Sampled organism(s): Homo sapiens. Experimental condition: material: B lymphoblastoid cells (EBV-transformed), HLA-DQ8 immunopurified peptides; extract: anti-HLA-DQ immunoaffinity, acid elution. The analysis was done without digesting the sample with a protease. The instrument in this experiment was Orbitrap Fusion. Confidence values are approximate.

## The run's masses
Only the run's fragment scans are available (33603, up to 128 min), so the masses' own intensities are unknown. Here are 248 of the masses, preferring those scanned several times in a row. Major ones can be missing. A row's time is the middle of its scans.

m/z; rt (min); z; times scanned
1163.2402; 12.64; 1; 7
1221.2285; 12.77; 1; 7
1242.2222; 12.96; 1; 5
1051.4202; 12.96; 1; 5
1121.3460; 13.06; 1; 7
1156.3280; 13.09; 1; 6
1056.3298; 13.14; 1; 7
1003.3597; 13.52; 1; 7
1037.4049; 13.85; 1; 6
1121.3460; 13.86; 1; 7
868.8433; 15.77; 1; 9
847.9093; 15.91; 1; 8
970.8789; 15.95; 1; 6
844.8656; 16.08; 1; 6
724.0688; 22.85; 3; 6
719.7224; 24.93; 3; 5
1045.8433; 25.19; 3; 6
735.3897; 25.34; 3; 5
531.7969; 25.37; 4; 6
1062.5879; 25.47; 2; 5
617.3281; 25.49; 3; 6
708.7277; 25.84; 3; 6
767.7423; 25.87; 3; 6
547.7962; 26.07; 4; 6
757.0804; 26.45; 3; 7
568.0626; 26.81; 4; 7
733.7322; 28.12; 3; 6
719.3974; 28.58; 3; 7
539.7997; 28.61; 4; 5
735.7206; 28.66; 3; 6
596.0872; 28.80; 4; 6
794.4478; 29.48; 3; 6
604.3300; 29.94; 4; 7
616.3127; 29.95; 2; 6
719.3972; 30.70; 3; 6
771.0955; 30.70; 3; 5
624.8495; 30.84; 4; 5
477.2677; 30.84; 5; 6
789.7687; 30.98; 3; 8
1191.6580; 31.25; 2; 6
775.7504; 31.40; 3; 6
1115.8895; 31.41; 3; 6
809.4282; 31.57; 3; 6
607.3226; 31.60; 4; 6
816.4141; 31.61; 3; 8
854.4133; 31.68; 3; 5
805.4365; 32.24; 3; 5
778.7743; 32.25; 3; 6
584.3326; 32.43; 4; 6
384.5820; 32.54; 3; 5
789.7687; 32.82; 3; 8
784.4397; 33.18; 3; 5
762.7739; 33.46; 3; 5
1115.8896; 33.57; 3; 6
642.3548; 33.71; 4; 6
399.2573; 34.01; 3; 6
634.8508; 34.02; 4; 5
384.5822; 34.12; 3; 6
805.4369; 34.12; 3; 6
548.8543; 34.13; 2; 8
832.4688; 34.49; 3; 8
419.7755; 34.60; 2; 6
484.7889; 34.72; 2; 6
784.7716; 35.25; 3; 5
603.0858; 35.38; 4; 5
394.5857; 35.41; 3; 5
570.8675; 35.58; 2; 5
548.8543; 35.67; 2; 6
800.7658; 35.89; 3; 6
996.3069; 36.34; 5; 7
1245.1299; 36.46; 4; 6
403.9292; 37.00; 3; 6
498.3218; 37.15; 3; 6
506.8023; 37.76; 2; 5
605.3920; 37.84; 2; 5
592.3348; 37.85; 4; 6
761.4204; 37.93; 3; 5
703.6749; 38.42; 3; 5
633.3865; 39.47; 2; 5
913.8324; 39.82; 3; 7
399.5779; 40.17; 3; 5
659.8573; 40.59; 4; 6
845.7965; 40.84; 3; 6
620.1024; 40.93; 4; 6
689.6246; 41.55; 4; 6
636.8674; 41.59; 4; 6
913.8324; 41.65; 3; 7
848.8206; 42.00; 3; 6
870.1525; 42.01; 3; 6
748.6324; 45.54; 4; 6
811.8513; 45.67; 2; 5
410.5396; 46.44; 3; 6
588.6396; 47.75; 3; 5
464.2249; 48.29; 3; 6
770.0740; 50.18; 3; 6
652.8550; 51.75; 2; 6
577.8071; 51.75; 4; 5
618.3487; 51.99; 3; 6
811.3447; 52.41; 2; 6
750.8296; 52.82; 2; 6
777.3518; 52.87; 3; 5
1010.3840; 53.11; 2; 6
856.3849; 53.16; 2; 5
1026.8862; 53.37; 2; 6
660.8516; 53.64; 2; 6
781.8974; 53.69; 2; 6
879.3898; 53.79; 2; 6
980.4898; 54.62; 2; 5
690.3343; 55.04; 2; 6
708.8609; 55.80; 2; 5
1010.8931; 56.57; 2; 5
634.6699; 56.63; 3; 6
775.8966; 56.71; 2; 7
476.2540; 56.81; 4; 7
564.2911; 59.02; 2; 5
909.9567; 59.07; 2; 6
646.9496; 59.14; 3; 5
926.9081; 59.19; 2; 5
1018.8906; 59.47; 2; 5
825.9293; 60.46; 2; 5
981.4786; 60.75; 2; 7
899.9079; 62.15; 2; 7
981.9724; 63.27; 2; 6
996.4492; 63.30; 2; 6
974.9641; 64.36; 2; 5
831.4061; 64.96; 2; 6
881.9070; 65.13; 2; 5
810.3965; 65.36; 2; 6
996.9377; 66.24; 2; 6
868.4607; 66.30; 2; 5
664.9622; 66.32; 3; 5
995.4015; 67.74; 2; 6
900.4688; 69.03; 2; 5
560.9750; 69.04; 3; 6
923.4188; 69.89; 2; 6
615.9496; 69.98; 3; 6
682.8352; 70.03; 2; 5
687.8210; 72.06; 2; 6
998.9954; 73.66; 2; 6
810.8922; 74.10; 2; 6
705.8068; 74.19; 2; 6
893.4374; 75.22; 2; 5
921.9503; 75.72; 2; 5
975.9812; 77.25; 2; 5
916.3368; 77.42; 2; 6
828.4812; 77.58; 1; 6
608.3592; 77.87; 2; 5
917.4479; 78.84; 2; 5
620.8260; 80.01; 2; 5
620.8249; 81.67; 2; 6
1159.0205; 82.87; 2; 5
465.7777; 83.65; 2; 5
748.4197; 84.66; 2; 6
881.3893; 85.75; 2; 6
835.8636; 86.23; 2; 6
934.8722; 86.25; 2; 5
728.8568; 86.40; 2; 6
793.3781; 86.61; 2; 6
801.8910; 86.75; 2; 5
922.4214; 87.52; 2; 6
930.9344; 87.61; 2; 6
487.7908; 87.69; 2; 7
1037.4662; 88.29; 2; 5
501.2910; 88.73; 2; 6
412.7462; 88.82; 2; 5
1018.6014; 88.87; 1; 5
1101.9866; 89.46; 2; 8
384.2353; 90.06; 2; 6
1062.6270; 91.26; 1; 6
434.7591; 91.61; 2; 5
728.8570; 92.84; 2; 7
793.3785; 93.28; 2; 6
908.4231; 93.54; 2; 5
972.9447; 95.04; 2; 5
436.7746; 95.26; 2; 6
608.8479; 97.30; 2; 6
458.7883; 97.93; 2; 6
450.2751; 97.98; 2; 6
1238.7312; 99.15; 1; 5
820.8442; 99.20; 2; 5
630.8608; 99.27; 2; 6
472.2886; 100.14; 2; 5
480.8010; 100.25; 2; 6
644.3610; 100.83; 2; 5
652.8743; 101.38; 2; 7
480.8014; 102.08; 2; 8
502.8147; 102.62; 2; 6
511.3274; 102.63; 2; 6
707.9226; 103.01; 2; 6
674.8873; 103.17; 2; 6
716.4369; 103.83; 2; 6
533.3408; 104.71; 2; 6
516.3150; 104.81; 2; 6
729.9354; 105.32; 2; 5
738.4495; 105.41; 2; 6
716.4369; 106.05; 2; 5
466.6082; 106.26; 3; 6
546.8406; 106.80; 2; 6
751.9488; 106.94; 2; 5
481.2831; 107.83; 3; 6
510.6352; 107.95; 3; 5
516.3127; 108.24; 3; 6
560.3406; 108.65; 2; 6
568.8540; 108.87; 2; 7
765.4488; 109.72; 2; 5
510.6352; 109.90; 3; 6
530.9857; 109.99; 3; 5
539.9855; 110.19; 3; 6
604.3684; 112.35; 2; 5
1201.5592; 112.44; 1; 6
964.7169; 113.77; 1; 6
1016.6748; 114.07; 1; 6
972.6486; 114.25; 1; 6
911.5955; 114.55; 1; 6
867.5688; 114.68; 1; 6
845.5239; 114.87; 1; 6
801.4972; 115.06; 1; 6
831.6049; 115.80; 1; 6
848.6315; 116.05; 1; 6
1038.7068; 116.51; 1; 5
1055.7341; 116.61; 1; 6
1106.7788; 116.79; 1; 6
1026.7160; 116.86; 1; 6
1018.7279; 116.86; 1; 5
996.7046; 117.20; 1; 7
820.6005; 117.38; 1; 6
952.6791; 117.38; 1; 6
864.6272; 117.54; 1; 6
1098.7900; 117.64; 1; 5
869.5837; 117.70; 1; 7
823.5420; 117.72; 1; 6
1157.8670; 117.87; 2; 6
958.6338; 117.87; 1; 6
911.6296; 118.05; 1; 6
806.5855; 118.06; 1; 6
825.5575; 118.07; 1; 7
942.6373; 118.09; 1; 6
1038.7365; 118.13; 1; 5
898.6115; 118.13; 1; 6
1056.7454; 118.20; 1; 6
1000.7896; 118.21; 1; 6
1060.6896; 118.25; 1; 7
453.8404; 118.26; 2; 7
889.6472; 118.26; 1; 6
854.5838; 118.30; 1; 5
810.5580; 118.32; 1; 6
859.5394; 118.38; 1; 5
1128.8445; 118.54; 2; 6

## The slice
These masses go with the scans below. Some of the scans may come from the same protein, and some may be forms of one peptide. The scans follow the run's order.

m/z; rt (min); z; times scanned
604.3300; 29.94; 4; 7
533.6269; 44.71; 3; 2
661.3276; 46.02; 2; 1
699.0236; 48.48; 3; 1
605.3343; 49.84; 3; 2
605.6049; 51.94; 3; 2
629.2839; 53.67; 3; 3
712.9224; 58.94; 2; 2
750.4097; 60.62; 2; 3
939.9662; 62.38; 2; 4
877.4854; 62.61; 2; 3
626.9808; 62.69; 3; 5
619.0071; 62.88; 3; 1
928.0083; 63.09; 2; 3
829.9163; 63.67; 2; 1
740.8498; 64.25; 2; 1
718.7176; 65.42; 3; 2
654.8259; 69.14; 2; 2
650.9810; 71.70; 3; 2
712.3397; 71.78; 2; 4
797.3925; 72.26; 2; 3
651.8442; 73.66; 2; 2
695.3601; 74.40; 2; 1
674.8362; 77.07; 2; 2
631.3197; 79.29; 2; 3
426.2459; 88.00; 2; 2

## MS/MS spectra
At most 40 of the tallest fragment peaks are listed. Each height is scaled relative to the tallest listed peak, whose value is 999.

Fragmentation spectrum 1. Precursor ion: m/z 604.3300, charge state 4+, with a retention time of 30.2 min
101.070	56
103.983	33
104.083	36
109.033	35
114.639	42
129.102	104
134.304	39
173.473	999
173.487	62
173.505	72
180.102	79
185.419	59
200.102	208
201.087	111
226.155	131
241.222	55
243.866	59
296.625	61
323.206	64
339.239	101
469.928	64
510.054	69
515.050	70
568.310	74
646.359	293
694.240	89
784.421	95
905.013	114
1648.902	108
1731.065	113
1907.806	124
Likeliest peptide: unassigned

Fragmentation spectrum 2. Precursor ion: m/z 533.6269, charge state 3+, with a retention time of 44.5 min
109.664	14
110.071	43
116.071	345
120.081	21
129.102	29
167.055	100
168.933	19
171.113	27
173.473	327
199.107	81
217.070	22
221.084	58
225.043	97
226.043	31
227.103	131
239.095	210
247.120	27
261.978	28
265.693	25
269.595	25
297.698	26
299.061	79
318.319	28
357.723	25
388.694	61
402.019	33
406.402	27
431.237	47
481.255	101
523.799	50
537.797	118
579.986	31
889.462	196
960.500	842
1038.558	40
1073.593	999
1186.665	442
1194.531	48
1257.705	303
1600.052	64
Likeliest peptide: HPRQEQIALLAPEP
Assignment confidence: 0.99
Source protein: Endoplasmic reticulum aminopeptidase 1 (ERAP1, Q9NZ08)
Ions assigned:
109.664	14	unassigned
110.071	43	immonium H
116.071	345	y1
120.081	21	unassigned
129.102	29	unassigned
167.055	100	unassigned
168.933	19	unassigned
171.113	27	unassigned
173.473	327	unassigned
199.107	81	unassigned
217.070	22	unassigned
221.084	58	unassigned
225.043	97	unassigned
226.043	31	unassigned
227.103	131	y2-18
239.095	210	unassigned
247.120	27	unassigned
261.978	28	unassigned
265.693	25	unassigned
269.595	25	unassigned
297.698	26	unassigned
299.061	79	unassigned
318.319	28	unassigned
357.723	25	unassigned
388.694	61	b6^2+
402.019	33	unassigned
406.402	27	unassigned
431.237	47	unassigned
481.255	101	unassigned
523.799	50	unassigned
537.797	118	unassigned
579.986	31	unassigned
889.462	196	b7
960.500	842	b8
1038.558	40	unassigned
1073.593	999	b9
1186.665	442	b10
1194.531	48	unassigned
1257.705	303	b11
1600.052	64	unassigned

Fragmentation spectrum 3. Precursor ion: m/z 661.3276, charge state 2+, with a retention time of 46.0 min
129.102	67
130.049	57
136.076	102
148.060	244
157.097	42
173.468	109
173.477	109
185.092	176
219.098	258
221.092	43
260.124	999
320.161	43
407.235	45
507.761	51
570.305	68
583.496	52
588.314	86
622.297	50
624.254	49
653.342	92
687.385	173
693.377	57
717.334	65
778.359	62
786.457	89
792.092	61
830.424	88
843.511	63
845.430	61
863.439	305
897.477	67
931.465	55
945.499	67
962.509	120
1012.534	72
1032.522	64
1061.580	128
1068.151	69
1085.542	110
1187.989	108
Likeliest peptide: GYVLHM[Oxidation]ITTAAE
Assignment confidence: 0.99
Source protein: DNA damage-regulated autophagy modulator protein 2 (DRAM2, Q6UX65)
Ions assigned:
129.102	67	unassigned
130.049	57	y1-18
136.076	102	immonium Y
148.060	244	y1
157.097	42	unassigned
173.468	109	unassigned
173.477	109	unassigned
185.092	176	unassigned
219.098	258	y2
221.092	43	b2
260.124	999	unassigned
320.161	43	b3
407.235	45	unassigned
507.761	51	b9-18^2+
570.305	68	b5
583.496	52	unassigned
588.314	86	unassigned
622.297	50	unassigned
624.254	49	unassigned
653.342	92	b6-64
687.385	173	unassigned
693.377	57	unassigned
717.334	65	b6
778.359	62	unassigned
786.457	89	unassigned
792.092	61	unassigned
830.424	88	b7
843.511	63	unassigned
845.430	61	unassigned
863.439	305	unassigned
897.477	67	unassigned
931.465	55	b8
945.499	67	unassigned
962.509	120	unassigned
1012.534	72	unassigned
1032.522	64	b9
1061.580	128	unassigned
1068.151	69	unassigned
1085.542	110	b10-18
1187.989	108	unassigned

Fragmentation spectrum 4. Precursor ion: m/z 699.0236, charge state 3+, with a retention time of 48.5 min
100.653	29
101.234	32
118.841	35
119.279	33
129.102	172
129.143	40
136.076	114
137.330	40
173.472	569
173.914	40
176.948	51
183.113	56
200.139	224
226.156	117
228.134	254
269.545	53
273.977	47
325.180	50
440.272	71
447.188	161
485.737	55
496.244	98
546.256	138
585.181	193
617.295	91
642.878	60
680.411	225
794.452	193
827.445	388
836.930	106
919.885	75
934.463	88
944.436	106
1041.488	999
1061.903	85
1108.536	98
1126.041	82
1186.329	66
Likeliest peptide: INPKINNLM[Oxidation]PGYEVAKYD
Assignment confidence: 0.90
Source protein: Ceramide glucosyltransferase (UGCG, Q16739)
Ions assigned:
100.653	29	unassigned
101.234	32	unassigned
118.841	35	unassigned
119.279	33	unassigned
129.102	172	unassigned
129.143	40	unassigned
136.076	114	immonium Y
137.330	40	unassigned
173.472	569	unassigned
173.914	40	unassigned
176.948	51	unassigned
183.113	56	unassigned
200.139	224	a2
226.156	117	PK internal
228.134	254	b2
269.545	53	unassigned
273.977	47	unassigned
325.180	50	unassigned
440.272	71	unassigned
447.188	161	PGYE internal
485.737	55	unassigned
496.244	98	y4
546.256	138	PGYEV internal
585.181	193	unassigned
617.295	91	PGYEVA internal
642.878	60	unassigned
680.411	225	b6
794.452	193	b7
827.445	388	unassigned
836.930	106	unassigned
919.885	75	unassigned
934.463	88	y16^2+
944.436	106	y8
1041.488	999	y9
1061.903	85	unassigned
1108.536	98	unassigned
1126.041	82	unassigned
1186.329	66	unassigned

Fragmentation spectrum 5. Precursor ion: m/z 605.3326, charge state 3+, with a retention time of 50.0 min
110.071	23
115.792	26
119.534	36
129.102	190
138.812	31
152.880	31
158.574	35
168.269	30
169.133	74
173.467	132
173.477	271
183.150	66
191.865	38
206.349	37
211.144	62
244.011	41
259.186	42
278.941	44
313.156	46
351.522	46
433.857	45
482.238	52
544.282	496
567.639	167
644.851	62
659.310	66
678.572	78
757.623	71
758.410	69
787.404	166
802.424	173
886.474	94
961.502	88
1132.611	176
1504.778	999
Likeliest peptide: LPVSEGVFVVKDPNGRT
Assignment confidence: 0.99
Source protein: Lysosomal alpha-mannosidase (MAN2B1, O00754)
Ions assigned:
110.071	23	unassigned
115.792	26	unassigned
119.534	36	unassigned
129.102	190	unassigned
138.812	31	unassigned
152.880	31	unassigned
158.574	35	unassigned
168.269	30	unassigned
169.133	74	unassigned
173.467	132	unassigned
173.477	271	unassigned
183.150	66	a2
191.865	38	unassigned
206.349	37	unassigned
211.144	62	b2
244.011	41	unassigned
259.186	42	unassigned
278.941	44	unassigned
313.156	46	unassigned
351.522	46	unassigned
433.857	45	unassigned
482.238	52	unassigned
544.282	496	y5
567.639	167	y16^3+
644.851	62	y12^2+
659.310	66	y6
678.572	78	unassigned
757.623	71	unassigned
758.410	69	unassigned
787.404	166	y7
802.424	173	y15^2+
886.474	94	y8
961.502	88	unassigned
1132.611	176	y10
1504.778	999	y14

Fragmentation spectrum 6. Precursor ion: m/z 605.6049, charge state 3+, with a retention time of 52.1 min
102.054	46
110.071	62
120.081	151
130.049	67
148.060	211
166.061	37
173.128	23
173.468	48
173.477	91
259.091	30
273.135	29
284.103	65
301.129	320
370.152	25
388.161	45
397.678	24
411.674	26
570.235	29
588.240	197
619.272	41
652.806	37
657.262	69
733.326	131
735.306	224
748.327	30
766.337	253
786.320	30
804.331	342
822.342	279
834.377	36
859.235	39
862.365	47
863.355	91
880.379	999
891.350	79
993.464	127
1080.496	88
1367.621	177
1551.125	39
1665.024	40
Likeliest peptide: YHSEAFSINFRDAEE
Assignment confidence: 0.99
Source protein: Alpha-1-antiproteinase (SERPINA1, P34955, Bos taurus), a common contaminant
Ions assigned:
102.054	46	immonium E
110.071	62	immonium H
120.081	151	immonium F
130.049	67	y1-18
148.060	211	y1
166.061	37	unassigned
173.128	23	unassigned
173.468	48	unassigned
173.477	91	unassigned
259.091	30	y2-18
273.135	29	a2
284.103	65	unassigned
301.129	320	b2
370.152	25	b3-18
388.161	45	b3
397.678	24	unassigned
411.674	26	b7^2+
570.235	29	b5-18
588.240	197	b5
619.272	41	y5
652.806	37	unassigned
657.262	69	unassigned
733.326	131	unassigned
735.306	224	b6
748.327	30	y6-18
766.337	253	y6
786.320	30	unassigned
804.331	342	b7-18
822.342	279	b7
834.377	36	b14^2+
859.235	39	unassigned
862.365	47	y7-18
863.355	91	y7-17
880.379	999	y7
891.350	79	unassigned
993.464	127	y8
1080.496	88	y9
1367.621	177	unassigned
1551.125	39	unassigned
1665.024	40	unassigned

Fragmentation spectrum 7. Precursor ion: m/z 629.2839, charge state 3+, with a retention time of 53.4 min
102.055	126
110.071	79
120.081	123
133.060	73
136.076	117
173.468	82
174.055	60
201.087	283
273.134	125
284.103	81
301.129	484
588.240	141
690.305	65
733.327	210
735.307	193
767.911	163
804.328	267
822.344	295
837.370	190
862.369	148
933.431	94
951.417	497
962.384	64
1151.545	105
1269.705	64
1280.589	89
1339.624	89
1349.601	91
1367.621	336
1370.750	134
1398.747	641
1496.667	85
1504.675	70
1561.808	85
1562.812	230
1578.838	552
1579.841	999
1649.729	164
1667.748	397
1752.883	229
Relative to scan 6, the neutral mass is about 71.04 Da heavier. Recurring here: that scan's b2, b5, b6 and b7. Moved by the same mass: scan 6's y5 to 690.305 (y6 here), y6 to 837.370 (y7 here), y7 to 951.417 (y8 here), y9 to 1151.545 (y10 here).
Likeliest peptide: YHSEAFSINFRDAEEA
Assignment confidence: 0.99
Source protein: Alpha-1-antiproteinase (SERPINA1, P34955, Bos taurus), a common contaminant
Ions assigned:
102.055	126	immonium E
110.071	79	immonium H
120.081	123	immonium F
133.060	73	unassigned
136.076	117	immonium Y
173.468	82	unassigned
174.055	60	unassigned
201.087	283	y2-18
273.134	125	a2
284.103	81	unassigned
301.129	484	b2
588.240	141	b5
690.305	65	y6
733.327	210	unassigned
735.307	193	b6
767.911	163	unassigned
804.328	267	b7-18
822.344	295	b7
837.370	190	y7
862.369	148	unassigned
933.431	94	unassigned
951.417	497	y8
962.384	64	unassigned
1151.545	105	y10
1269.705	64	unassigned
1280.589	89	y11-18
1339.624	89	unassigned
1349.601	91	unassigned
1367.621	336	unassigned
1370.750	134	unassigned
1398.747	641	unassigned
1496.667	85	unassigned
1504.675	70	unassigned
1561.808	85	unassigned
1562.812	230	unassigned
1578.838	552	unassigned
1579.841	999	unassigned
1649.729	164	b14-18
1667.748	397	b14
1752.883	229	unassigned

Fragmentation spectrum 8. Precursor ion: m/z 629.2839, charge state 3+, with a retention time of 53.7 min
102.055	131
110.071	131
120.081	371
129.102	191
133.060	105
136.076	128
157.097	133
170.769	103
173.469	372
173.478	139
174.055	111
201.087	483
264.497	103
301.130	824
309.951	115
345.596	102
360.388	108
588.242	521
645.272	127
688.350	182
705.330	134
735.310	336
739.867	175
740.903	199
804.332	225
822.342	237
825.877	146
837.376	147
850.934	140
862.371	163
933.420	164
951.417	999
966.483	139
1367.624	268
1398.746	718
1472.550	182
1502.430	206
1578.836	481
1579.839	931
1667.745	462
The same precursor as scan 7 and at about the same time. Shared peaks include scan 7's b2, b5, b6, b7, b14, y7 and y8.
Likeliest peptide: YHSEAFSINFRDAEEA
Assignment confidence: 0.90
Source protein: Alpha-1-antiproteinase (SERPINA1, P34955, Bos taurus), a common contaminant
Ions assigned:
102.055	131	immonium E
110.071	131	immonium H
120.081	371	immonium F
129.102	191	unassigned
133.060	105	unassigned
136.076	128	immonium Y
157.097	133	unassigned
170.769	103	unassigned
173.469	372	unassigned
173.478	139	unassigned
174.055	111	unassigned
201.087	483	y2-18
264.497	103	unassigned
301.130	824	b2
309.951	115	unassigned
345.596	102	unassigned
360.388	108	unassigned
588.242	521	b5
645.272	127	unassigned
688.350	182	unassigned
705.330	134	unassigned
735.310	336	b6
739.867	175	unassigned
740.903	199	unassigned
804.332	225	b7-18
822.342	237	b7
825.877	146	unassigned
837.376	147	y7
850.934	140	unassigned
862.371	163	unassigned
933.420	164	unassigned
951.417	999	y8
966.483	139	unassigned
1367.624	268	unassigned
1398.746	718	unassigned
1472.550	182	unassigned
1502.430	206	unassigned
1578.836	481	unassigned
1579.839	931	unassigned
1667.745	462	b14

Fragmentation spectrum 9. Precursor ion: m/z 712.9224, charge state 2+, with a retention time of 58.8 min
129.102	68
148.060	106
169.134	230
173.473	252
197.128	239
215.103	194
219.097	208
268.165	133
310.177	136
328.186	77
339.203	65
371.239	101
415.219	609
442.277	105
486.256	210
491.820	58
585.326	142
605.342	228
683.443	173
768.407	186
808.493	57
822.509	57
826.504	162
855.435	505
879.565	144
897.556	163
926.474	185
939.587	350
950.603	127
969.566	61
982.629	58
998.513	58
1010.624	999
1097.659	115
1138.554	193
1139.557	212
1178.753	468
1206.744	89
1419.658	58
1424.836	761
Likeliest peptide: [Acetyl]-ATLKEKLIAPVAE
Assignment confidence: 0.99
Source protein: L-lactate dehydrogenase B chain (LDHB, P07195)
Ions assigned:
129.102	68	unassigned
148.060	106	y1
169.134	230	PV-28 internal
173.473	252	unassigned
197.128	239	PV internal
215.103	194	b2
219.097	208	y2
268.165	133	APV internal
310.177	136	b3-18
328.186	77	b3
339.203	65	APVA internal
371.239	101	unassigned
415.219	609	y4
442.277	105	unassigned
486.256	210	y5
491.820	58	unassigned
585.326	142	b5
605.342	228	unassigned
683.443	173	unassigned
768.407	186	unassigned
808.493	57	b7-18
822.509	57	y8-18
826.504	162	b7
855.435	505	unassigned
879.565	144	unassigned
897.556	163	unassigned
926.474	185	unassigned
939.587	350	b8
950.603	127	unassigned
969.566	61	y9
982.629	58	a9
998.513	58	unassigned
1010.624	999	b9
1097.659	115	y10
1138.554	193	unassigned
1139.557	212	unassigned
1178.753	468	a11
1206.744	89	b11
1419.658	58	unassigned
1424.836	761	precursor

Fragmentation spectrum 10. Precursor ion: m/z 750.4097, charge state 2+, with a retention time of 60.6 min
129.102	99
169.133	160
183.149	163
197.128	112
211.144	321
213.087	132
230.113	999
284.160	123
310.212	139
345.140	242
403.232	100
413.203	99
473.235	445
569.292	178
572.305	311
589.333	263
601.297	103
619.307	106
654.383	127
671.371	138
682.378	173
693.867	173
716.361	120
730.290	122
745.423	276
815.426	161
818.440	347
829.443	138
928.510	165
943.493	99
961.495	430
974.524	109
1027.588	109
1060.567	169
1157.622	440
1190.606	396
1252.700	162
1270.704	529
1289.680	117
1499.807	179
Compared with scan 5, the neutral mass is about 314.17 Da lighter. Recurring here: that scan's b2. Moved by the same mass: scan 5's y5 to 230.113 (y2 here), y6 to 345.140 (y3 here), y7 to 473.235 (y4 here), y8 to 572.305 (y5 here), y10 to 818.440 (y7 here).
Likeliest peptide: LPVSEGVFVVKDPN
Assignment confidence: 0.99
Source protein: Lysosomal alpha-mannosidase (MAN2B1, O00754)
Ions assigned:
129.102	99	unassigned
169.133	160	PV-28 internal
183.149	163	a2
197.128	112	PV internal
211.144	321	b2
213.087	132	y2-17
230.113	999	y2
284.160	123	PVS internal
310.212	139	b3
345.140	242	y3
403.232	100	GVFV internal
413.203	99	PVSE internal
473.235	445	y4
569.292	178	PVSEGV internal
572.305	311	y5
589.333	263	unassigned
601.297	103	unassigned
619.307	106	unassigned
654.383	127	a7
671.371	138	y6
682.378	173	b7
693.867	173	y13^2+
716.361	120	unassigned
730.290	122	unassigned
745.423	276	unassigned
815.426	161	unassigned
818.440	347	y7
829.443	138	b8
928.510	165	b9
943.493	99	unassigned
961.495	430	unassigned
974.524	109	y9
1027.588	109	b10
1060.567	169	unassigned
1157.622	440	unassigned
1190.606	396	y11
1252.700	162	b12-18
1270.704	529	b12
1289.680	117	y12
1499.807	179	precursor

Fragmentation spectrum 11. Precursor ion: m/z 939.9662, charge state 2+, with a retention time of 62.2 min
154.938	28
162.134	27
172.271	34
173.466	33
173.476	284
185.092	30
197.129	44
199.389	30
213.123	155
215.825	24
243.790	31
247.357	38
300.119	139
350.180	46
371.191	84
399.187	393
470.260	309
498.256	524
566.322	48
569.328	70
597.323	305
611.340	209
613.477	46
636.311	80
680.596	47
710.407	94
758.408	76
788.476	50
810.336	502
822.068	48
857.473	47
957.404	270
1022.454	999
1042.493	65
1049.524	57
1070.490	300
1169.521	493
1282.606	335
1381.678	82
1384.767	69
Likeliest peptide: VPSDVVIFPSSDSQAHPP
Assignment confidence: 0.99
Source protein: Lysosomal alpha-mannosidase (MAN2B1, O00754)
Ions assigned:
154.938	28	unassigned
162.134	27	unassigned
172.271	34	unassigned
173.466	33	unassigned
173.476	284	unassigned
185.092	30	PS internal
197.129	44	b2
199.389	30	unassigned
213.123	155	y2
215.825	24	unassigned
243.790	31	unassigned
247.357	38	unassigned
300.119	139	PSD internal
350.180	46	y3
371.191	84	a4
399.187	393	b4
470.260	309	a5
498.256	524	b5
566.322	48	unassigned
569.328	70	a6
597.323	305	b6
611.340	209	PSDVVI internal
613.477	46	unassigned
636.311	80	y6
680.596	47	unassigned
710.407	94	b7
758.408	76	unassigned
788.476	50	unassigned
810.336	502	unassigned
822.068	48	unassigned
857.473	47	b8
957.404	270	unassigned
1022.454	999	y10
1042.493	65	unassigned
1049.524	57	unassigned
1070.490	300	unassigned
1169.521	493	y11
1282.606	335	y12
1381.678	82	y13
1384.767	69	unassigned

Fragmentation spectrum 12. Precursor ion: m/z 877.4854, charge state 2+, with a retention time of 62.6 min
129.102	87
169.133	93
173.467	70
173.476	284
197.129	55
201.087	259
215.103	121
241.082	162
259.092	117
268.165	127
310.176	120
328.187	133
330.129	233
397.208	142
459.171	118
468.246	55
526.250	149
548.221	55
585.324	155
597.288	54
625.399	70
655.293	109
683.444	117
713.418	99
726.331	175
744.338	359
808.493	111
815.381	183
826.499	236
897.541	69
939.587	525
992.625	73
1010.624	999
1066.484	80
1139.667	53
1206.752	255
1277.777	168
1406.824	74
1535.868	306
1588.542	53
Relative to scan 9, this peptide measures about 329.13 Da heavier. Shared peaks include scan 9's b2, b3, b5, b7, b8, b9 and b11. Moved by the same mass: scan 9's y2 to 548.221 (y5 here), y4 to 744.338 (y7 here), y5 to 815.381 (y8 here).
Likeliest peptide: [Acetyl]-ATLKEKLIAPVAEEEA
Assignment confidence: 0.99
Source protein: L-lactate dehydrogenase B chain (LDHB, P07195)
Ions assigned:
129.102	87	unassigned
169.133	93	PV-28 internal
173.467	70	unassigned
173.476	284	unassigned
197.129	55	PV internal
201.087	259	y2-18
215.103	121	b2
241.082	162	EE-18 internal
259.092	117	EE internal
268.165	127	APV internal
310.176	120	b3-18
328.187	133	b3
330.129	233	y3-18
397.208	142	PVAE internal
459.171	118	y4-18
468.246	55	unassigned
526.250	149	PVAEE internal
548.221	55	y5
585.324	155	b5
597.288	54	unassigned
625.399	70	unassigned
655.293	109	PVAEEE internal
683.444	117	unassigned
713.418	99	b6
726.331	175	y7-18
744.338	359	y7
808.493	111	b7-18
815.381	183	y8
826.499	236	b7
897.541	69	unassigned
939.587	525	b8
992.625	73	unassigned
1010.624	999	b9
1066.484	80	unassigned
1139.667	53	unassigned
1206.752	255	b11
1277.777	168	b12
1406.824	74	b13
1535.868	306	b14
1588.542	53	unassigned

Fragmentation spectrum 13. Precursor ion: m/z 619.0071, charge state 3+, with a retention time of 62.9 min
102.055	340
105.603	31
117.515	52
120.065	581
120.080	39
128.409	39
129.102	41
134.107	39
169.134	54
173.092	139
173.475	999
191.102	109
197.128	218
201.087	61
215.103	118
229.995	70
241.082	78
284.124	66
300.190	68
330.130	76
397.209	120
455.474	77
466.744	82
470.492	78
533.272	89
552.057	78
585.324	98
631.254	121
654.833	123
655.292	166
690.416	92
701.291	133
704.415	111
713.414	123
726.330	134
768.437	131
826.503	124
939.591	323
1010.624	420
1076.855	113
Relative to scan 12, the neutral mass is about 101.04 Da heavier. The peaks in common include that scan's b2, b5, b6, b7, b8 and b9.
Likeliest peptide: [Acetyl]-ATLKEKLIAPVAEEEAT
Assignment confidence: 0.99
Source protein: L-lactate dehydrogenase B chain (LDHB, P07195)
Ions assigned:
102.055	340	y1-18
105.603	31	unassigned
117.515	52	unassigned
120.065	581	y1
120.080	39	unassigned
128.409	39	unassigned
129.102	41	unassigned
134.107	39	unassigned
169.134	54	PV-28 internal
173.092	139	y2-18
173.475	999	unassigned
191.102	109	y2
197.128	218	PV internal
201.087	61	AE internal
215.103	118	b2
229.995	70	unassigned
241.082	78	unassigned
284.124	66	unassigned
300.190	68	a3
330.130	76	AEE internal
397.209	120	PVAE internal
455.474	77	unassigned
466.744	82	unassigned
470.492	78	unassigned
533.272	89	unassigned
552.057	78	unassigned
585.324	98	b5
631.254	121	y6-18
654.833	123	unassigned
655.292	166	PVAEEE internal
690.416	92	unassigned
701.291	133	unassigned
704.415	111	unassigned
713.414	123	b6
726.330	134	unassigned
768.437	131	b14^2+
826.503	124	b7
939.591	323	b8
1010.624	420	b9
1076.855	113	unassigned

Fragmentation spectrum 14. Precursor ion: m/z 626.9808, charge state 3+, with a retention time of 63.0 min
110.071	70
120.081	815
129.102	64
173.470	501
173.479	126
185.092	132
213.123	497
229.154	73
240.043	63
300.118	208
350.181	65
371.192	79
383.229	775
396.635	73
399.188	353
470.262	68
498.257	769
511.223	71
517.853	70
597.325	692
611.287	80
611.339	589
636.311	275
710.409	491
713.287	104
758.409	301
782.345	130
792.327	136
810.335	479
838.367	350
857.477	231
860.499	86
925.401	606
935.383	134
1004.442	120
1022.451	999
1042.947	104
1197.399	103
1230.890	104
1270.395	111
The same neutral mass as scan 11, at another charge. The peaks in common include scan 11's b5, b6, b7, b8, y2, y3, y6 and y10.
Likeliest peptide: VPSDVVIFPSSDSQAHPP
Assignment confidence: 0.99
Source protein: Lysosomal alpha-mannosidase (MAN2B1, O00754)
Ions assigned:
110.071	70	immonium H
120.081	815	immonium F
129.102	64	unassigned
173.470	501	unassigned
173.479	126	unassigned
185.092	132	PS internal
213.123	497	y2
229.154	73	unassigned
240.043	63	unassigned
300.118	208	PSD internal
350.181	65	y3
371.192	79	a4
383.229	775	unassigned
396.635	73	unassigned
399.188	353	b4
470.262	68	a5
498.257	769	b5
511.223	71	unassigned
517.853	70	unassigned
597.325	692	b6
611.287	80	unassigned
611.339	589	PSDVVI internal
636.311	275	y6
710.409	491	b7
713.287	104	unassigned
758.409	301	unassigned
782.345	130	unassigned
792.327	136	unassigned
810.335	479	unassigned
838.367	350	y8
857.477	231	b8
860.499	86	unassigned
925.401	606	y9
935.383	134	unassigned
1004.442	120	y10-18
1022.451	999	y10
1042.947	104	unassigned
1197.399	103	unassigned
1230.890	104	unassigned
1270.395	111	unassigned

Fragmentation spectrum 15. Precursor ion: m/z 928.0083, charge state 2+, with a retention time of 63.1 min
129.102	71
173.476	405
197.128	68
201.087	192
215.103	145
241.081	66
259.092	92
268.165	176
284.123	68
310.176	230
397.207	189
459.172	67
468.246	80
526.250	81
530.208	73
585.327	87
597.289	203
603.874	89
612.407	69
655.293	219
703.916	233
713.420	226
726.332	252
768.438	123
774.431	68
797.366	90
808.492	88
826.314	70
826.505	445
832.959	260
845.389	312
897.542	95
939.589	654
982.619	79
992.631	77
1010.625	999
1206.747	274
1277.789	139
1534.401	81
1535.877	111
Same neutral mass as scan 13, in a different charge state and at about the same time. The peaks in common include that scan's b2, b5, b6, b7, b8, b9 and b14^2+.
Likeliest peptide: [Acetyl]-ATLKEKLIAPVAEEEAT
Assignment confidence: 0.99
Source protein: L-lactate dehydrogenase B chain (LDHB, P07195)
Ions assigned:
129.102	71	unassigned
173.476	405	unassigned
197.128	68	PV internal
201.087	192	AE internal
215.103	145	b2
241.081	66	EE-18 internal
259.092	92	EE internal
268.165	176	APV internal
284.123	68	unassigned
310.176	230	b3-18
397.207	189	PVAE internal
459.172	67	AEEE internal
468.246	80	unassigned
526.250	81	PVAEE internal
530.208	73	unassigned
585.327	87	b5
597.289	203	unassigned
603.874	89	b11^2+
612.407	69	unassigned
655.293	219	PVAEEE internal
703.916	233	b13^2+
713.420	226	b6
726.332	252	unassigned
768.438	123	b14^2+
774.431	68	unassigned
797.366	90	unassigned
808.492	88	b7-18
826.314	70	unassigned
826.505	445	b7
832.959	260	b15^2+
845.389	312	y8
897.542	95	unassigned
939.589	654	b8
982.619	79	unassigned
992.631	77	unassigned
1010.625	999	b9
1206.747	274	b11
1277.789	139	b12
1534.401	81	unassigned
1535.877	111	b14

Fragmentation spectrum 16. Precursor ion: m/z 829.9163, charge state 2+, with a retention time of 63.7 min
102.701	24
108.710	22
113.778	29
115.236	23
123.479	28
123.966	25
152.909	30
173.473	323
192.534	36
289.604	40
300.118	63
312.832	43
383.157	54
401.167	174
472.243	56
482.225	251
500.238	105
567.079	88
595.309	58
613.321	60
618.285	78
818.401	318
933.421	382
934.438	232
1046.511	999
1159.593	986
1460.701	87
Likeliest peptide: TPDSVIIDSLGQEER
Assignment confidence: 0.99
Source protein: Phospholipid-transporting ATPase IA (ATP8A1, Q9Y2Q0)
Ions assigned:
102.701	24	unassigned
108.710	22	unassigned
113.778	29	unassigned
115.236	23	unassigned
123.479	28	unassigned
123.966	25	unassigned
152.909	30	unassigned
173.473	323	unassigned
192.534	36	unassigned
289.604	40	unassigned
300.118	63	PDS internal
312.832	43	unassigned
383.157	54	b4-18
401.167	174	b4
472.243	56	a5
482.225	251	b5-18
500.238	105	b5
567.079	88	unassigned
595.309	58	b6-18
613.321	60	b6
618.285	78	y5
818.401	318	y7
933.421	382	y8
934.438	232	unassigned
1046.511	999	y9
1159.593	986	y10
1460.701	87	y13

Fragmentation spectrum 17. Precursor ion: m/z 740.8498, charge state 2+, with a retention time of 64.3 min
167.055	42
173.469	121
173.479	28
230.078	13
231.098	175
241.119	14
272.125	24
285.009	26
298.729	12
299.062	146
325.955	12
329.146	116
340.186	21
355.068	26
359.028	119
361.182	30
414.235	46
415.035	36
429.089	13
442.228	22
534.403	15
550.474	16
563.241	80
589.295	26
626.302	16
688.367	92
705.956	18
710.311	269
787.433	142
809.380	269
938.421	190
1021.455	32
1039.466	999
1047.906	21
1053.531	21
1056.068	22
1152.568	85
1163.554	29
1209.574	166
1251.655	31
Likeliest peptide: GDVGITEVFSDRAD
Assignment confidence: 0.99
Source protein: Alpha-1-antiproteinase (SERPINA1, P34955, Bos taurus), a common contaminant
Ions assigned:
167.055	42	unassigned
173.469	121	unassigned
173.479	28	unassigned
230.078	13	unassigned
231.098	175	TE internal
241.119	14	unassigned
272.125	24	b3
285.009	26	unassigned
298.729	12	unassigned
299.062	146	unassigned
325.955	12	unassigned
329.146	116	b4
340.186	21	unassigned
355.068	26	unassigned
359.028	119	unassigned
361.182	30	y3
414.235	46	a5
415.035	36	unassigned
429.089	13	unassigned
442.228	22	b5
534.403	15	unassigned
550.474	16	unassigned
563.241	80	y5
589.295	26	unassigned
626.302	16	unassigned
688.367	92	unassigned
705.956	18	unassigned
710.311	269	y6
787.433	142	unassigned
809.380	269	y7
938.421	190	y8
1021.455	32	y9-18
1039.466	999	y9
1047.906	21	unassigned
1053.531	21	unassigned
1056.068	22	unassigned
1152.568	85	y10
1163.554	29	unassigned
1209.574	166	y11
1251.655	31	unassigned

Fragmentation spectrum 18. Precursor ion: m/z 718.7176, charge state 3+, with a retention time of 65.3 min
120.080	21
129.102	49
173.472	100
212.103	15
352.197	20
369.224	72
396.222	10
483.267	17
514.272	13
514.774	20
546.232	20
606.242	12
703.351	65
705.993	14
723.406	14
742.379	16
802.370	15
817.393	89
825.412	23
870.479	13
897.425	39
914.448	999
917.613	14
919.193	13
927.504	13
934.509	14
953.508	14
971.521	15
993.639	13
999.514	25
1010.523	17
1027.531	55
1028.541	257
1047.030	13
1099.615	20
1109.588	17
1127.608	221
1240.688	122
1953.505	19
Likeliest peptide: KPPTADLFTGVLPNGYNPPR
Assignment confidence: 0.99
Source protein: Lysosomal alpha-mannosidase (MAN2B1, O00754)
Ions assigned:
120.080	21	immonium F
129.102	49	unassigned
173.472	100	unassigned
212.103	15	PN internal
352.197	20	y3-17
369.224	72	y3
396.222	10	unassigned
483.267	17	y4
514.272	13	y9^2+
514.774	20	b10^2+
546.232	20	PNGYN internal
606.242	12	unassigned
703.351	65	y6
705.993	14	unassigned
723.406	14	b7
742.379	16	unassigned
802.370	15	unassigned
817.393	89	y7
825.412	23	unassigned
870.479	13	b8
897.425	39	y8-17
914.448	999	y8
917.613	14	unassigned
919.193	13	unassigned
927.504	13	unassigned
934.509	14	unassigned
953.508	14	b9-18
971.521	15	b9
993.639	13	unassigned
999.514	25	unassigned
1010.523	17	b10-18
1027.531	55	y9
1028.541	257	b10
1047.030	13	unassigned
1099.615	20	a11
1109.588	17	unassigned
1127.608	221	b11
1240.688	122	b12
1953.505	19	unassigned

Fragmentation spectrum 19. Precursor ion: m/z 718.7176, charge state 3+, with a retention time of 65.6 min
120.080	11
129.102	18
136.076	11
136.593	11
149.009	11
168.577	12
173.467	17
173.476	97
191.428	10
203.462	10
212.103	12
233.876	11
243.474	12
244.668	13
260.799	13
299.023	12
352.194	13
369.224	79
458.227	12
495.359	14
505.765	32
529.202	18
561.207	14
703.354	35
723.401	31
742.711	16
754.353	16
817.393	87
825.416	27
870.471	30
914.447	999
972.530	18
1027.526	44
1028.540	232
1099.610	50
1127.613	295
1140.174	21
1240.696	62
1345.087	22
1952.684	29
The same precursor as scan 18 and at about the same time. Shared peaks include that scan's b10, b11, b12, y3, y6, y7, y8 and y9.
Likeliest peptide: KPPTADLFTGVLPNGYNPPR
Assignment confidence: 0.90
Source protein: Lysosomal alpha-mannosidase (MAN2B1, O00754)
Ions assigned:
120.080	11	immonium F
129.102	18	unassigned
136.076	11	immonium Y
136.593	11	unassigned
149.009	11	unassigned
168.577	12	unassigned
173.467	17	unassigned
173.476	97	unassigned
191.428	10	unassigned
203.462	10	unassigned
212.103	12	PN internal
233.876	11	unassigned
243.474	12	unassigned
244.668	13	unassigned
260.799	13	unassigned
299.023	12	unassigned
352.194	13	y3-17
369.224	79	y3
458.227	12	unassigned
495.359	14	unassigned
505.765	32	b10-18^2+
529.202	18	unassigned
561.207	14	unassigned
703.354	35	y6
723.401	31	b7
742.711	16	unassigned
754.353	16	unassigned
817.393	87	y7
825.416	27	unassigned
870.471	30	b8
914.447	999	y8
972.530	18	unassigned
1027.526	44	y9
1028.540	232	b10
1099.610	50	a11
1127.613	295	b11
1140.174	21	unassigned
1240.696	62	b12
1345.087	22	unassigned
1952.684	29	unassigned

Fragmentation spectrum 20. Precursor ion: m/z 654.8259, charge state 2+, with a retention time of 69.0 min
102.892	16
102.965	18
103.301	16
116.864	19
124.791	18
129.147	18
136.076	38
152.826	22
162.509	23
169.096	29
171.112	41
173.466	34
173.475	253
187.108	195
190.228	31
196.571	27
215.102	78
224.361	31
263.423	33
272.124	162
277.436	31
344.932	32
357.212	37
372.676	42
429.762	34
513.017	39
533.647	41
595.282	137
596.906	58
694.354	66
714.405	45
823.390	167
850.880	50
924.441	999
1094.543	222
Likeliest peptide: DVGITEVFSDRA
Assignment confidence: 0.99
Source protein: Alpha-1-antiproteinase (SERPINA1, P34955, Bos taurus), a common contaminant
Ions assigned:
102.892	16	unassigned
102.965	18	unassigned
103.301	16	unassigned
116.864	19	unassigned
124.791	18	unassigned
129.147	18	unassigned
136.076	38	unassigned
152.826	22	unassigned
162.509	23	unassigned
169.096	29	unassigned
171.112	41	GI internal
173.466	34	unassigned
173.475	253	unassigned
187.108	195	a2
190.228	31	unassigned
196.571	27	unassigned
215.102	78	b2
224.361	31	unassigned
263.423	33	unassigned
272.124	162	b3
277.436	31	unassigned
344.932	32	unassigned
357.212	37	unassigned
372.676	42	unassigned
429.762	34	unassigned
513.017	39	unassigned
533.647	41	unassigned
595.282	137	y5
596.906	58	unassigned
694.354	66	y6
714.405	45	unassigned
823.390	167	y7
850.880	50	unassigned
924.441	999	y8
1094.543	222	y10

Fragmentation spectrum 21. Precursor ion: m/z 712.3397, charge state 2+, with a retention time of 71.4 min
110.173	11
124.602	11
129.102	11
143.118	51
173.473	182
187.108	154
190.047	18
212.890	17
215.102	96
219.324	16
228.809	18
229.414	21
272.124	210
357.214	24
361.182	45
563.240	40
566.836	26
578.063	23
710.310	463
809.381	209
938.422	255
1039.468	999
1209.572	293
Compared with scan 17, this peptide measures about 57.02 Da lighter. Shared peaks include that scan's y3, y5, y6, y7, y8, y9 and y11. Moved by the same mass: scan 17's b3 to 215.102 (b2 here), b4 to 272.124 (b3 here).
Likeliest peptide: DVGITEVFSDRAD
Assignment confidence: 0.99
Source protein: Alpha-1-antiproteinase (SERPINA1, P34955, Bos taurus), a common contaminant
Ions assigned:
110.173	11	unassigned
124.602	11	unassigned
129.102	11	unassigned
143.118	51	unassigned
173.473	182	unassigned
187.108	154	a2
190.047	18	unassigned
212.890	17	unassigned
215.102	96	b2
219.324	16	unassigned
228.809	18	unassigned
229.414	21	unassigned
272.124	210	b3
357.214	24	unassigned
361.182	45	y3
563.240	40	y5
566.836	26	unassigned
578.063	23	unassigned
710.310	463	y6
809.381	209	y7
938.422	255	y8
1039.468	999	y9
1209.572	293	y11

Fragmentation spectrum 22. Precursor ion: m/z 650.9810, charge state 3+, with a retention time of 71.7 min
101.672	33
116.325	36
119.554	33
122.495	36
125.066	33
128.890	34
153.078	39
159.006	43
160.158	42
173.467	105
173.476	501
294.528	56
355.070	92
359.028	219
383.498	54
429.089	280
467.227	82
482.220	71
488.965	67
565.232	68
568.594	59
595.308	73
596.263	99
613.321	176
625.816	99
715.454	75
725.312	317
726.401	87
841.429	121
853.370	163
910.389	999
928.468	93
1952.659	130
Likeliest peptide: TPDSVIIDSLGQEERYE
Assignment confidence: 0.99
Source protein: Phospholipid-transporting ATPase IA (ATP8A1, Q9Y2Q0)
Ions assigned:
101.672	33	unassigned
116.325	36	unassigned
119.554	33	unassigned
122.495	36	unassigned
125.066	33	unassigned
128.890	34	unassigned
153.078	39	unassigned
159.006	43	unassigned
160.158	42	unassigned
173.467	105	unassigned
173.476	501	unassigned
294.528	56	unassigned
355.070	92	unassigned
359.028	219	unassigned
383.498	54	unassigned
429.089	280	unassigned
467.227	82	y3
482.220	71	b5-18
488.965	67	unassigned
565.232	68	unassigned
568.594	59	unassigned
595.308	73	b6-18
596.263	99	y4
613.321	176	b6
625.816	99	unassigned
715.454	75	unassigned
725.312	317	y5
726.401	87	b7
841.429	121	b8
853.370	163	y6
910.389	999	y7
928.468	93	b9
1952.659	130	unassigned

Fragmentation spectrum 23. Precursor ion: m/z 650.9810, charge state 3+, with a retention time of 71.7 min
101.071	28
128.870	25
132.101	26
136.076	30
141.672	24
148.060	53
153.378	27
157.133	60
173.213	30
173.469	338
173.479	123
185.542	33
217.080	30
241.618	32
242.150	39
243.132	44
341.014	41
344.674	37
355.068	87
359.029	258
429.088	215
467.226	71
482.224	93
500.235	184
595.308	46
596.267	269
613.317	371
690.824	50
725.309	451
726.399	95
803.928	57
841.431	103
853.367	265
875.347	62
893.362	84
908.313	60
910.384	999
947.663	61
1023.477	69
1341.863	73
Same precursor as scan 22 and at about the same time. Recurring here: scan 22's b6, b7, b8, y3, y4, y5, y6 and y7.
Likeliest peptide: TPDSVIIDSLGQEERYE
Assignment confidence: 0.99
Source protein: Phospholipid-transporting ATPase IA (ATP8A1, Q9Y2Q0)
Ions assigned:
101.071	28	immonium Q
128.870	25	unassigned
132.101	26	unassigned
136.076	30	immonium Y
141.672	24	unassigned
148.060	53	y1
153.378	27	unassigned
157.133	60	unassigned
173.213	30	unassigned
173.469	338	unassigned
173.479	123	unassigned
185.542	33	unassigned
217.080	30	unassigned
241.618	32	unassigned
242.150	39	unassigned
243.132	44	unassigned
341.014	41	unassigned
344.674	37	unassigned
355.068	87	unassigned
359.029	258	unassigned
429.088	215	unassigned
467.226	71	y3
482.224	93	b5-18
500.235	184	b5
595.308	46	b6-18
596.267	269	y4
613.317	371	b6
690.824	50	unassigned
725.309	451	y5
726.399	95	b7
803.928	57	unassigned
841.431	103	b8
853.367	265	y6
875.347	62	unassigned
893.362	84	y7-17
908.313	60	unassigned
910.384	999	y7
947.663	61	unassigned
1023.477	69	y8
1341.863	73	unassigned

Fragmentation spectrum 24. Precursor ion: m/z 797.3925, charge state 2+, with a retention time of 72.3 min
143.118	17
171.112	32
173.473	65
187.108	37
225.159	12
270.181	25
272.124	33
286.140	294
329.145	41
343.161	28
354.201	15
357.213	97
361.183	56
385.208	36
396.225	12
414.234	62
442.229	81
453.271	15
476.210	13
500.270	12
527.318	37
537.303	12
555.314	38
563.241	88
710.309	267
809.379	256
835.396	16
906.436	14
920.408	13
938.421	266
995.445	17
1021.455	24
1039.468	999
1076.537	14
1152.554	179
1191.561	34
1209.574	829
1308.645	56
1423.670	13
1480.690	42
Compared with scan 17, this peptide measures about 113.09 Da heavier. Shared peaks include that scan's y3, y5, y6, y7, y8, y9, y10 and y11. Shifted by that mass: scan 17's b3 to 385.208 (b4 here), b4 to 442.229 (b5 here), b5 to 555.314 (b6 here).
Likeliest peptide: LGDVGITEVFSDRAD
Assignment confidence: 0.99
Source protein: Alpha-1-antiproteinase (SERPINA1, P34955, Bos taurus), a common contaminant
Ions assigned:
143.118	17	a2
171.112	32	b2
173.473	65	unassigned
187.108	37	unassigned
225.159	12	unassigned
270.181	25	VGI internal
272.124	33	GDV internal
286.140	294	b3
329.145	41	GDVG internal
343.161	28	unassigned
354.201	15	unassigned
357.213	97	a4
361.183	56	y3
385.208	36	b4
396.225	12	unassigned
414.234	62	a5
442.229	81	b5
453.271	15	unassigned
476.210	13	y4
500.270	12	unassigned
527.318	37	a6
537.303	12	b6-18
555.314	38	b6
563.241	88	y5
710.309	267	y6
809.379	256	y7
835.396	16	unassigned
906.436	14	unassigned
920.408	13	y8-18
938.421	266	y8
995.445	17	unassigned
1021.455	24	y9-18
1039.468	999	y9
1076.537	14	unassigned
1152.554	179	y10
1191.561	34	y11-18
1209.574	829	y11
1308.645	56	y12
1423.670	13	y13
1480.690	42	y14

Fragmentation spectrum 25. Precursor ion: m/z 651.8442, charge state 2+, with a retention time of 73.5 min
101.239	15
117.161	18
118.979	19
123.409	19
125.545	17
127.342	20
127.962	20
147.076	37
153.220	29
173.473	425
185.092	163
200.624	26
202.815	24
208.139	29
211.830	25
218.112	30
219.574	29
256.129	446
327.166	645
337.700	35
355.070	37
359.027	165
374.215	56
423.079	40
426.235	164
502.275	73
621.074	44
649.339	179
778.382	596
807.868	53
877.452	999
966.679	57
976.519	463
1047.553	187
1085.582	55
Likeliest peptide: [Acetyl]-AAAAVVEFQRAQ
Assignment confidence: 0.99
Source protein: 26S proteasome non-ATPase regulatory subunit 11 (PSMD11, O00231)
Ions assigned:
101.239	15	unassigned
117.161	18	unassigned
118.979	19	unassigned
123.409	19	unassigned
125.545	17	unassigned
127.342	20	unassigned
127.962	20	unassigned
147.076	37	y1
153.220	29	unassigned
173.473	425	unassigned
185.092	163	b2
200.624	26	unassigned
202.815	24	unassigned
208.139	29	unassigned
211.830	25	unassigned
218.112	30	y2
219.574	29	unassigned
256.129	446	b3
327.166	645	b4
337.700	35	unassigned
355.070	37	unassigned
359.027	165	unassigned
374.215	56	y3
423.079	40	unassigned
426.235	164	b5
502.275	73	y4
621.074	44	unassigned
649.339	179	y5
778.382	596	y6
807.868	53	unassigned
877.452	999	y7
966.679	57	unassigned
976.519	463	y8
1047.553	187	y9
1085.582	55	b10

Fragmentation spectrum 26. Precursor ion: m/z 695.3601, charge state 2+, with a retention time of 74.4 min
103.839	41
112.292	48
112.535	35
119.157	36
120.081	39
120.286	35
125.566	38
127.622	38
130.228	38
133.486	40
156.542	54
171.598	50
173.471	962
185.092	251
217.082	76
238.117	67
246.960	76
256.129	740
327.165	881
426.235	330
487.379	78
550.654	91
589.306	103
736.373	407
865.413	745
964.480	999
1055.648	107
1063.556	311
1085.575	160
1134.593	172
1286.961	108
Compared with scan 25, this peptide measures about 87.03 Da heavier. Shared peaks include that scan's b2, b3, b4, b5 and b10. Shifted by that mass: scan 25's y4 to 589.306 (y5 here), y5 to 736.373 (y6 here), y6 to 865.413 (y7 here), y7 to 964.480 (y8 here), y8 to 1063.556 (y9 here).
Likeliest peptide: [Acetyl]-AAAAVVEFQRAQS
Assignment confidence: 0.99
Source protein: 26S proteasome non-ATPase regulatory subunit 11 (PSMD11, O00231)
Ions assigned:
103.839	41	unassigned
112.292	48	unassigned
112.535	35	unassigned
119.157	36	unassigned
120.081	39	immonium F
120.286	35	unassigned
125.566	38	unassigned
127.622	38	unassigned
130.228	38	unassigned
133.486	40	unassigned
156.542	54	unassigned
171.598	50	unassigned
173.471	962	unassigned
185.092	251	b2
217.082	76	y2-17
238.117	67	b3-18
246.960	76	unassigned
256.129	740	b3
327.165	881	b4
426.235	330	b5
487.379	78	unassigned
550.654	91	unassigned
589.306	103	y5
736.373	407	y6
865.413	745	y7
964.480	999	y8
1055.648	107	unassigned
1063.556	311	y9
1085.575	160	b10
1134.593	172	y10
1286.961	108	unassigned

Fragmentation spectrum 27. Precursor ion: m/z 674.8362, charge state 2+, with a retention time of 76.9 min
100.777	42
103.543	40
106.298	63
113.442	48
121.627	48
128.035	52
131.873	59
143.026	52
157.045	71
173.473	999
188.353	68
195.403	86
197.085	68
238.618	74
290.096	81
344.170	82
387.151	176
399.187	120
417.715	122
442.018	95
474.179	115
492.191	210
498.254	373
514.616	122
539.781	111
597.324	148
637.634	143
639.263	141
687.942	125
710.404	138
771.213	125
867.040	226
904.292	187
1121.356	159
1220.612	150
Relative to scan 11, this peptide measures about 530.26 Da lighter. Shared peaks include that scan's b4, b5, b6 and b7. Shifted by that mass: that scan's y10 to 492.191 (y5 here), y11 to 639.263 (y6 here).
Likeliest peptide: VPSDVVIFPSSDS
Assignment confidence: 0.90
Source protein: Lysosomal alpha-mannosidase (MAN2B1, O00754)
Ions assigned:
100.777	42	unassigned
103.543	40	unassigned
106.298	63	unassigned
113.442	48	unassigned
121.627	48	unassigned
128.035	52	unassigned
131.873	59	unassigned
143.026	52	unassigned
157.045	71	unassigned
173.473	999	unassigned
188.353	68	unassigned
195.403	86	unassigned
197.085	68	unassigned
238.618	74	unassigned
290.096	81	y3-18
344.170	82	unassigned
387.151	176	PSSD internal
399.187	120	b4
417.715	122	unassigned
442.018	95	unassigned
474.179	115	y5-18
492.191	210	y5
498.254	373	b5
514.616	122	unassigned
539.781	111	unassigned
597.324	148	b6
637.634	143	unassigned
639.263	141	y6
687.942	125	unassigned
710.404	138	b7
771.213	125	unassigned
867.040	226	unassigned
904.292	187	unassigned
1121.356	159	unassigned
1220.612	150	unassigned

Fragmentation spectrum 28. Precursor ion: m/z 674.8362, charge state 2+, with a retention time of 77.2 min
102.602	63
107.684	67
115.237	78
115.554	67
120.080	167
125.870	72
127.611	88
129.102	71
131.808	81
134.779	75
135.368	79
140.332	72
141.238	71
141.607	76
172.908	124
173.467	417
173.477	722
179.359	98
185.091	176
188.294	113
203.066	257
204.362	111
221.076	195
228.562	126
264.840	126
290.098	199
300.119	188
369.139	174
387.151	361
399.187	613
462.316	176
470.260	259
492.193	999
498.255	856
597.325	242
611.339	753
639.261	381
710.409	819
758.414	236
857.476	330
Same precursor as scan 27 and at about the same time. Recurring here: scan 27's b4, b5, b6, b7, y5 and y6.
Likeliest peptide: VPSDVVIFPSSDS
Assignment confidence: 0.99
Source protein: Lysosomal alpha-mannosidase (MAN2B1, O00754)
Ions assigned:
102.602	63	unassigned
107.684	67	unassigned
115.237	78	unassigned
115.554	67	unassigned
120.080	167	immonium F
125.870	72	unassigned
127.611	88	unassigned
129.102	71	unassigned
131.808	81	unassigned
134.779	75	unassigned
135.368	79	unassigned
140.332	72	unassigned
141.238	71	unassigned
141.607	76	unassigned
172.908	124	unassigned
173.467	417	unassigned
173.477	722	unassigned
179.359	98	unassigned
185.091	176	PS internal
188.294	113	unassigned
203.066	257	y2-18
204.362	111	unassigned
221.076	195	y2
228.562	126	unassigned
264.840	126	unassigned
290.098	199	y3-18
300.119	188	PSD internal
369.139	174	unassigned
387.151	361	PSSD internal
399.187	613	b4
462.316	176	unassigned
470.260	259	a5
492.193	999	y5
498.255	856	b5
597.325	242	b6
611.339	753	PSDVVI internal
639.261	381	y6
710.409	819	b7
758.414	236	unassigned
857.476	330	b8

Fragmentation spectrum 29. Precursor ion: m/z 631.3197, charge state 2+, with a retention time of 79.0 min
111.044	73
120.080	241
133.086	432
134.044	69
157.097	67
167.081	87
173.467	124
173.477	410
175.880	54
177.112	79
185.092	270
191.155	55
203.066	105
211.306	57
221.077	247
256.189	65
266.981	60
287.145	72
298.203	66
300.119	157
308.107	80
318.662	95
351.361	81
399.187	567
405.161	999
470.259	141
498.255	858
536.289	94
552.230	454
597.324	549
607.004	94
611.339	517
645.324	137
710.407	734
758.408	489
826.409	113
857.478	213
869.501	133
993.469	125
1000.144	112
Compared with scan 27, this peptide measures about 87.03 Da lighter. Shared peaks include scan 27's b4, b5, b6 and b7. Moved by the same mass: scan 27's y5 to 405.161 (y4 here), y6 to 552.230 (y5 here).
Likeliest peptide: VPSDVVIFPSSD
Assignment confidence: 0.99
Source protein: Lysosomal alpha-mannosidase (MAN2B1, O00754)
Ions assigned:
111.044	73	unassigned
120.080	241	immonium F
133.086	432	unassigned
134.044	69	y1
157.097	67	PS-28 internal
167.081	87	PS-18 internal
173.467	124	unassigned
173.477	410	unassigned
175.880	54	unassigned
177.112	79	unassigned
185.092	270	PS internal
191.155	55	unassigned
203.066	105	y2-18
211.306	57	unassigned
221.077	247	y2
256.189	65	unassigned
266.981	60	unassigned
287.145	72	unassigned
298.203	66	unassigned
300.119	157	PSD internal
308.107	80	y3
318.662	95	unassigned
351.361	81	unassigned
399.187	567	b4
405.161	999	y4
470.259	141	a5
498.255	858	b5
536.289	94	unassigned
552.230	454	y5
597.324	549	b6
607.004	94	unassigned
611.339	517	PSDVVI internal
645.324	137	unassigned
710.407	734	b7
758.408	489	unassigned
826.409	113	unassigned
857.478	213	b8
869.501	133	unassigned
993.469	125	unassigned
1000.144	112	unassigned

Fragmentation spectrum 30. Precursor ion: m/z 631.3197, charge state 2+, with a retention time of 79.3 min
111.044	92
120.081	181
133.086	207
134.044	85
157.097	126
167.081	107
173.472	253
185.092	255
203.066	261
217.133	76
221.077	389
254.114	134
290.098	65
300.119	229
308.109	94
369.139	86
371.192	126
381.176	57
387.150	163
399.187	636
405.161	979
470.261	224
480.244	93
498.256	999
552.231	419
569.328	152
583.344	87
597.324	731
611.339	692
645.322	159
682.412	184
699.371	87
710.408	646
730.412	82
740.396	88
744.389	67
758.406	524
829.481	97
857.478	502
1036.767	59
Same precursor as scan 29 and at about the same time. The peaks in common include that scan's b6, b7, b8, y1, y2, y3, y4 and y5.
Likeliest peptide: VPSDVVIFPSSD
Assignment confidence: 0.99
Source protein: Lysosomal alpha-mannosidase (MAN2B1, O00754)
Ions assigned:
111.044	92	unassigned
120.081	181	immonium F
133.086	207	unassigned
134.044	85	y1
157.097	126	PS-28 internal
167.081	107	PS-18 internal
173.472	253	unassigned
185.092	255	PS internal
203.066	261	y2-18
217.133	76	unassigned
221.077	389	y2
254.114	134	unassigned
290.098	65	y3-18
300.119	229	PSD internal
308.109	94	y3
369.139	86	unassigned
371.192	126	a4
381.176	57	b4-18
387.150	163	y4-18
399.187	636	b4
405.161	979	y4
470.261	224	a5
480.244	93	b5-18
498.256	999	b5
552.231	419	y5
569.328	152	a6
583.344	87	unassigned
597.324	731	b6
611.339	692	PSDVVI internal
645.322	159	unassigned
682.412	184	a7
699.371	87	unassigned
710.408	646	b7
730.412	82	unassigned
740.396	88	unassigned
744.389	67	unassigned
758.406	524	unassigned
829.481	97	a8
857.478	502	b8
1036.767	59	unassigned

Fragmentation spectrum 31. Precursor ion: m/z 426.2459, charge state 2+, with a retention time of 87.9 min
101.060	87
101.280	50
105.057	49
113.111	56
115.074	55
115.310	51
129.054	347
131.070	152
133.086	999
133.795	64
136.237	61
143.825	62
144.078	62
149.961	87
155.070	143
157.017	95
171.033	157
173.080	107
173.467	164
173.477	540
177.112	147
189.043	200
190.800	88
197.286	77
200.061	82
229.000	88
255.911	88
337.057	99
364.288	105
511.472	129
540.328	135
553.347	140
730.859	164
Likeliest peptide: unknown

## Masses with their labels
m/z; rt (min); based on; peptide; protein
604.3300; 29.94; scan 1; not assigned; -
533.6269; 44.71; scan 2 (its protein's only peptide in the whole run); HPRQEQIALLAPEP; ERAP1 (rests on one peptide)
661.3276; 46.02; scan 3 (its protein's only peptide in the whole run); GYVLHM[Oxidation]ITTAAE; DRAM2 (rests on one peptide)
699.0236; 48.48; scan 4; INPKINNLM[Oxidation]PGYEVAKYD; UGCG
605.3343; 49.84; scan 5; LPVSEGVFVVKDPNGRT; MAN2B1
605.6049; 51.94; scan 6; YHSEAFSINFRDAEE; SERPINA1 of Bos taurus, a contaminant
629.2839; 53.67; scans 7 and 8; YHSEAFSINFRDAEEA; SERPINA1 of Bos taurus, a contaminant
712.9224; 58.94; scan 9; [Acetyl]-ATLKEKLIAPVAE; LDHB
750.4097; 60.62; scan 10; LPVSEGVFVVKDPN; MAN2B1
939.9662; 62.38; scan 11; VPSDVVIFPSSDSQAHPP; MAN2B1
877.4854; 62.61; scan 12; [Acetyl]-ATLKEKLIAPVAEEEA; LDHB
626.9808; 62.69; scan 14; VPSDVVIFPSSDSQAHPP; MAN2B1
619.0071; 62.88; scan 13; [Acetyl]-ATLKEKLIAPVAEEEAT; LDHB
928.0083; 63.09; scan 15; [Acetyl]-ATLKEKLIAPVAEEEAT; LDHB
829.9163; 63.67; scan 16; TPDSVIIDSLGQEER; ATP8A1
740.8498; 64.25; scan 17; GDVGITEVFSDRAD; SERPINA1 of Bos taurus, a contaminant
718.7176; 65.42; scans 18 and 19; KPPTADLFTGVLPNGYNPPR; MAN2B1
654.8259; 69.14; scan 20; DVGITEVFSDRA; SERPINA1 of Bos taurus, a contaminant
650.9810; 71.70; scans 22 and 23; TPDSVIIDSLGQEERYE; ATP8A1
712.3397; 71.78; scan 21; DVGITEVFSDRAD; SERPINA1 of Bos taurus, a contaminant
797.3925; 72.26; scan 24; LGDVGITEVFSDRAD; SERPINA1 of Bos taurus, a contaminant
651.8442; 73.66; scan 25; [Acetyl]-AAAAVVEFQRAQ; PSMD11
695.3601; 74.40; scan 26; [Acetyl]-AAAAVVEFQRAQS; PSMD11
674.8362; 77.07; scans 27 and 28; VPSDVVIFPSSDS; MAN2B1
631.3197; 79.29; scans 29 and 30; VPSDVVIFPSSD; MAN2B1
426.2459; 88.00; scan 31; not assigned; -

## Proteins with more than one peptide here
- Scans 5, 10, 11, 14, 18, 19, 27, 28, 29 and 30: 6 peptides of Lysosomal alpha-mannosidase (MAN2B1, O00754). These scans cover residues 246-265 and 528-562 of its 1011 residues.
- Scans 6, 7, 8, 17, 20, 21 and 24: 6 peptides of Alpha-1-antiproteinase (SERPINA1, P34955, Bos taurus), a common contaminant. These scans cover residues 160-175 and 325-339 of its 416 residues.
- Scans 9, 12, 13 and 15: 3 peptides of L-lactate dehydrogenase B chain (LDHB, P07195). These scans cover residues 2-18 of its 334 residues.
- Scans 16, 22 and 23: 2 peptides of Phospholipid-transporting ATPase IA (ATP8A1, Q9Y2Q0). These scans cover residues 526-542 of its 1164 residues.
- Scans 25 and 26: 2 peptides of 26S proteasome non-ATPase regulatory subunit 11 (PSMD11, O00231). These scans cover residues 2-14 of its 422 residues.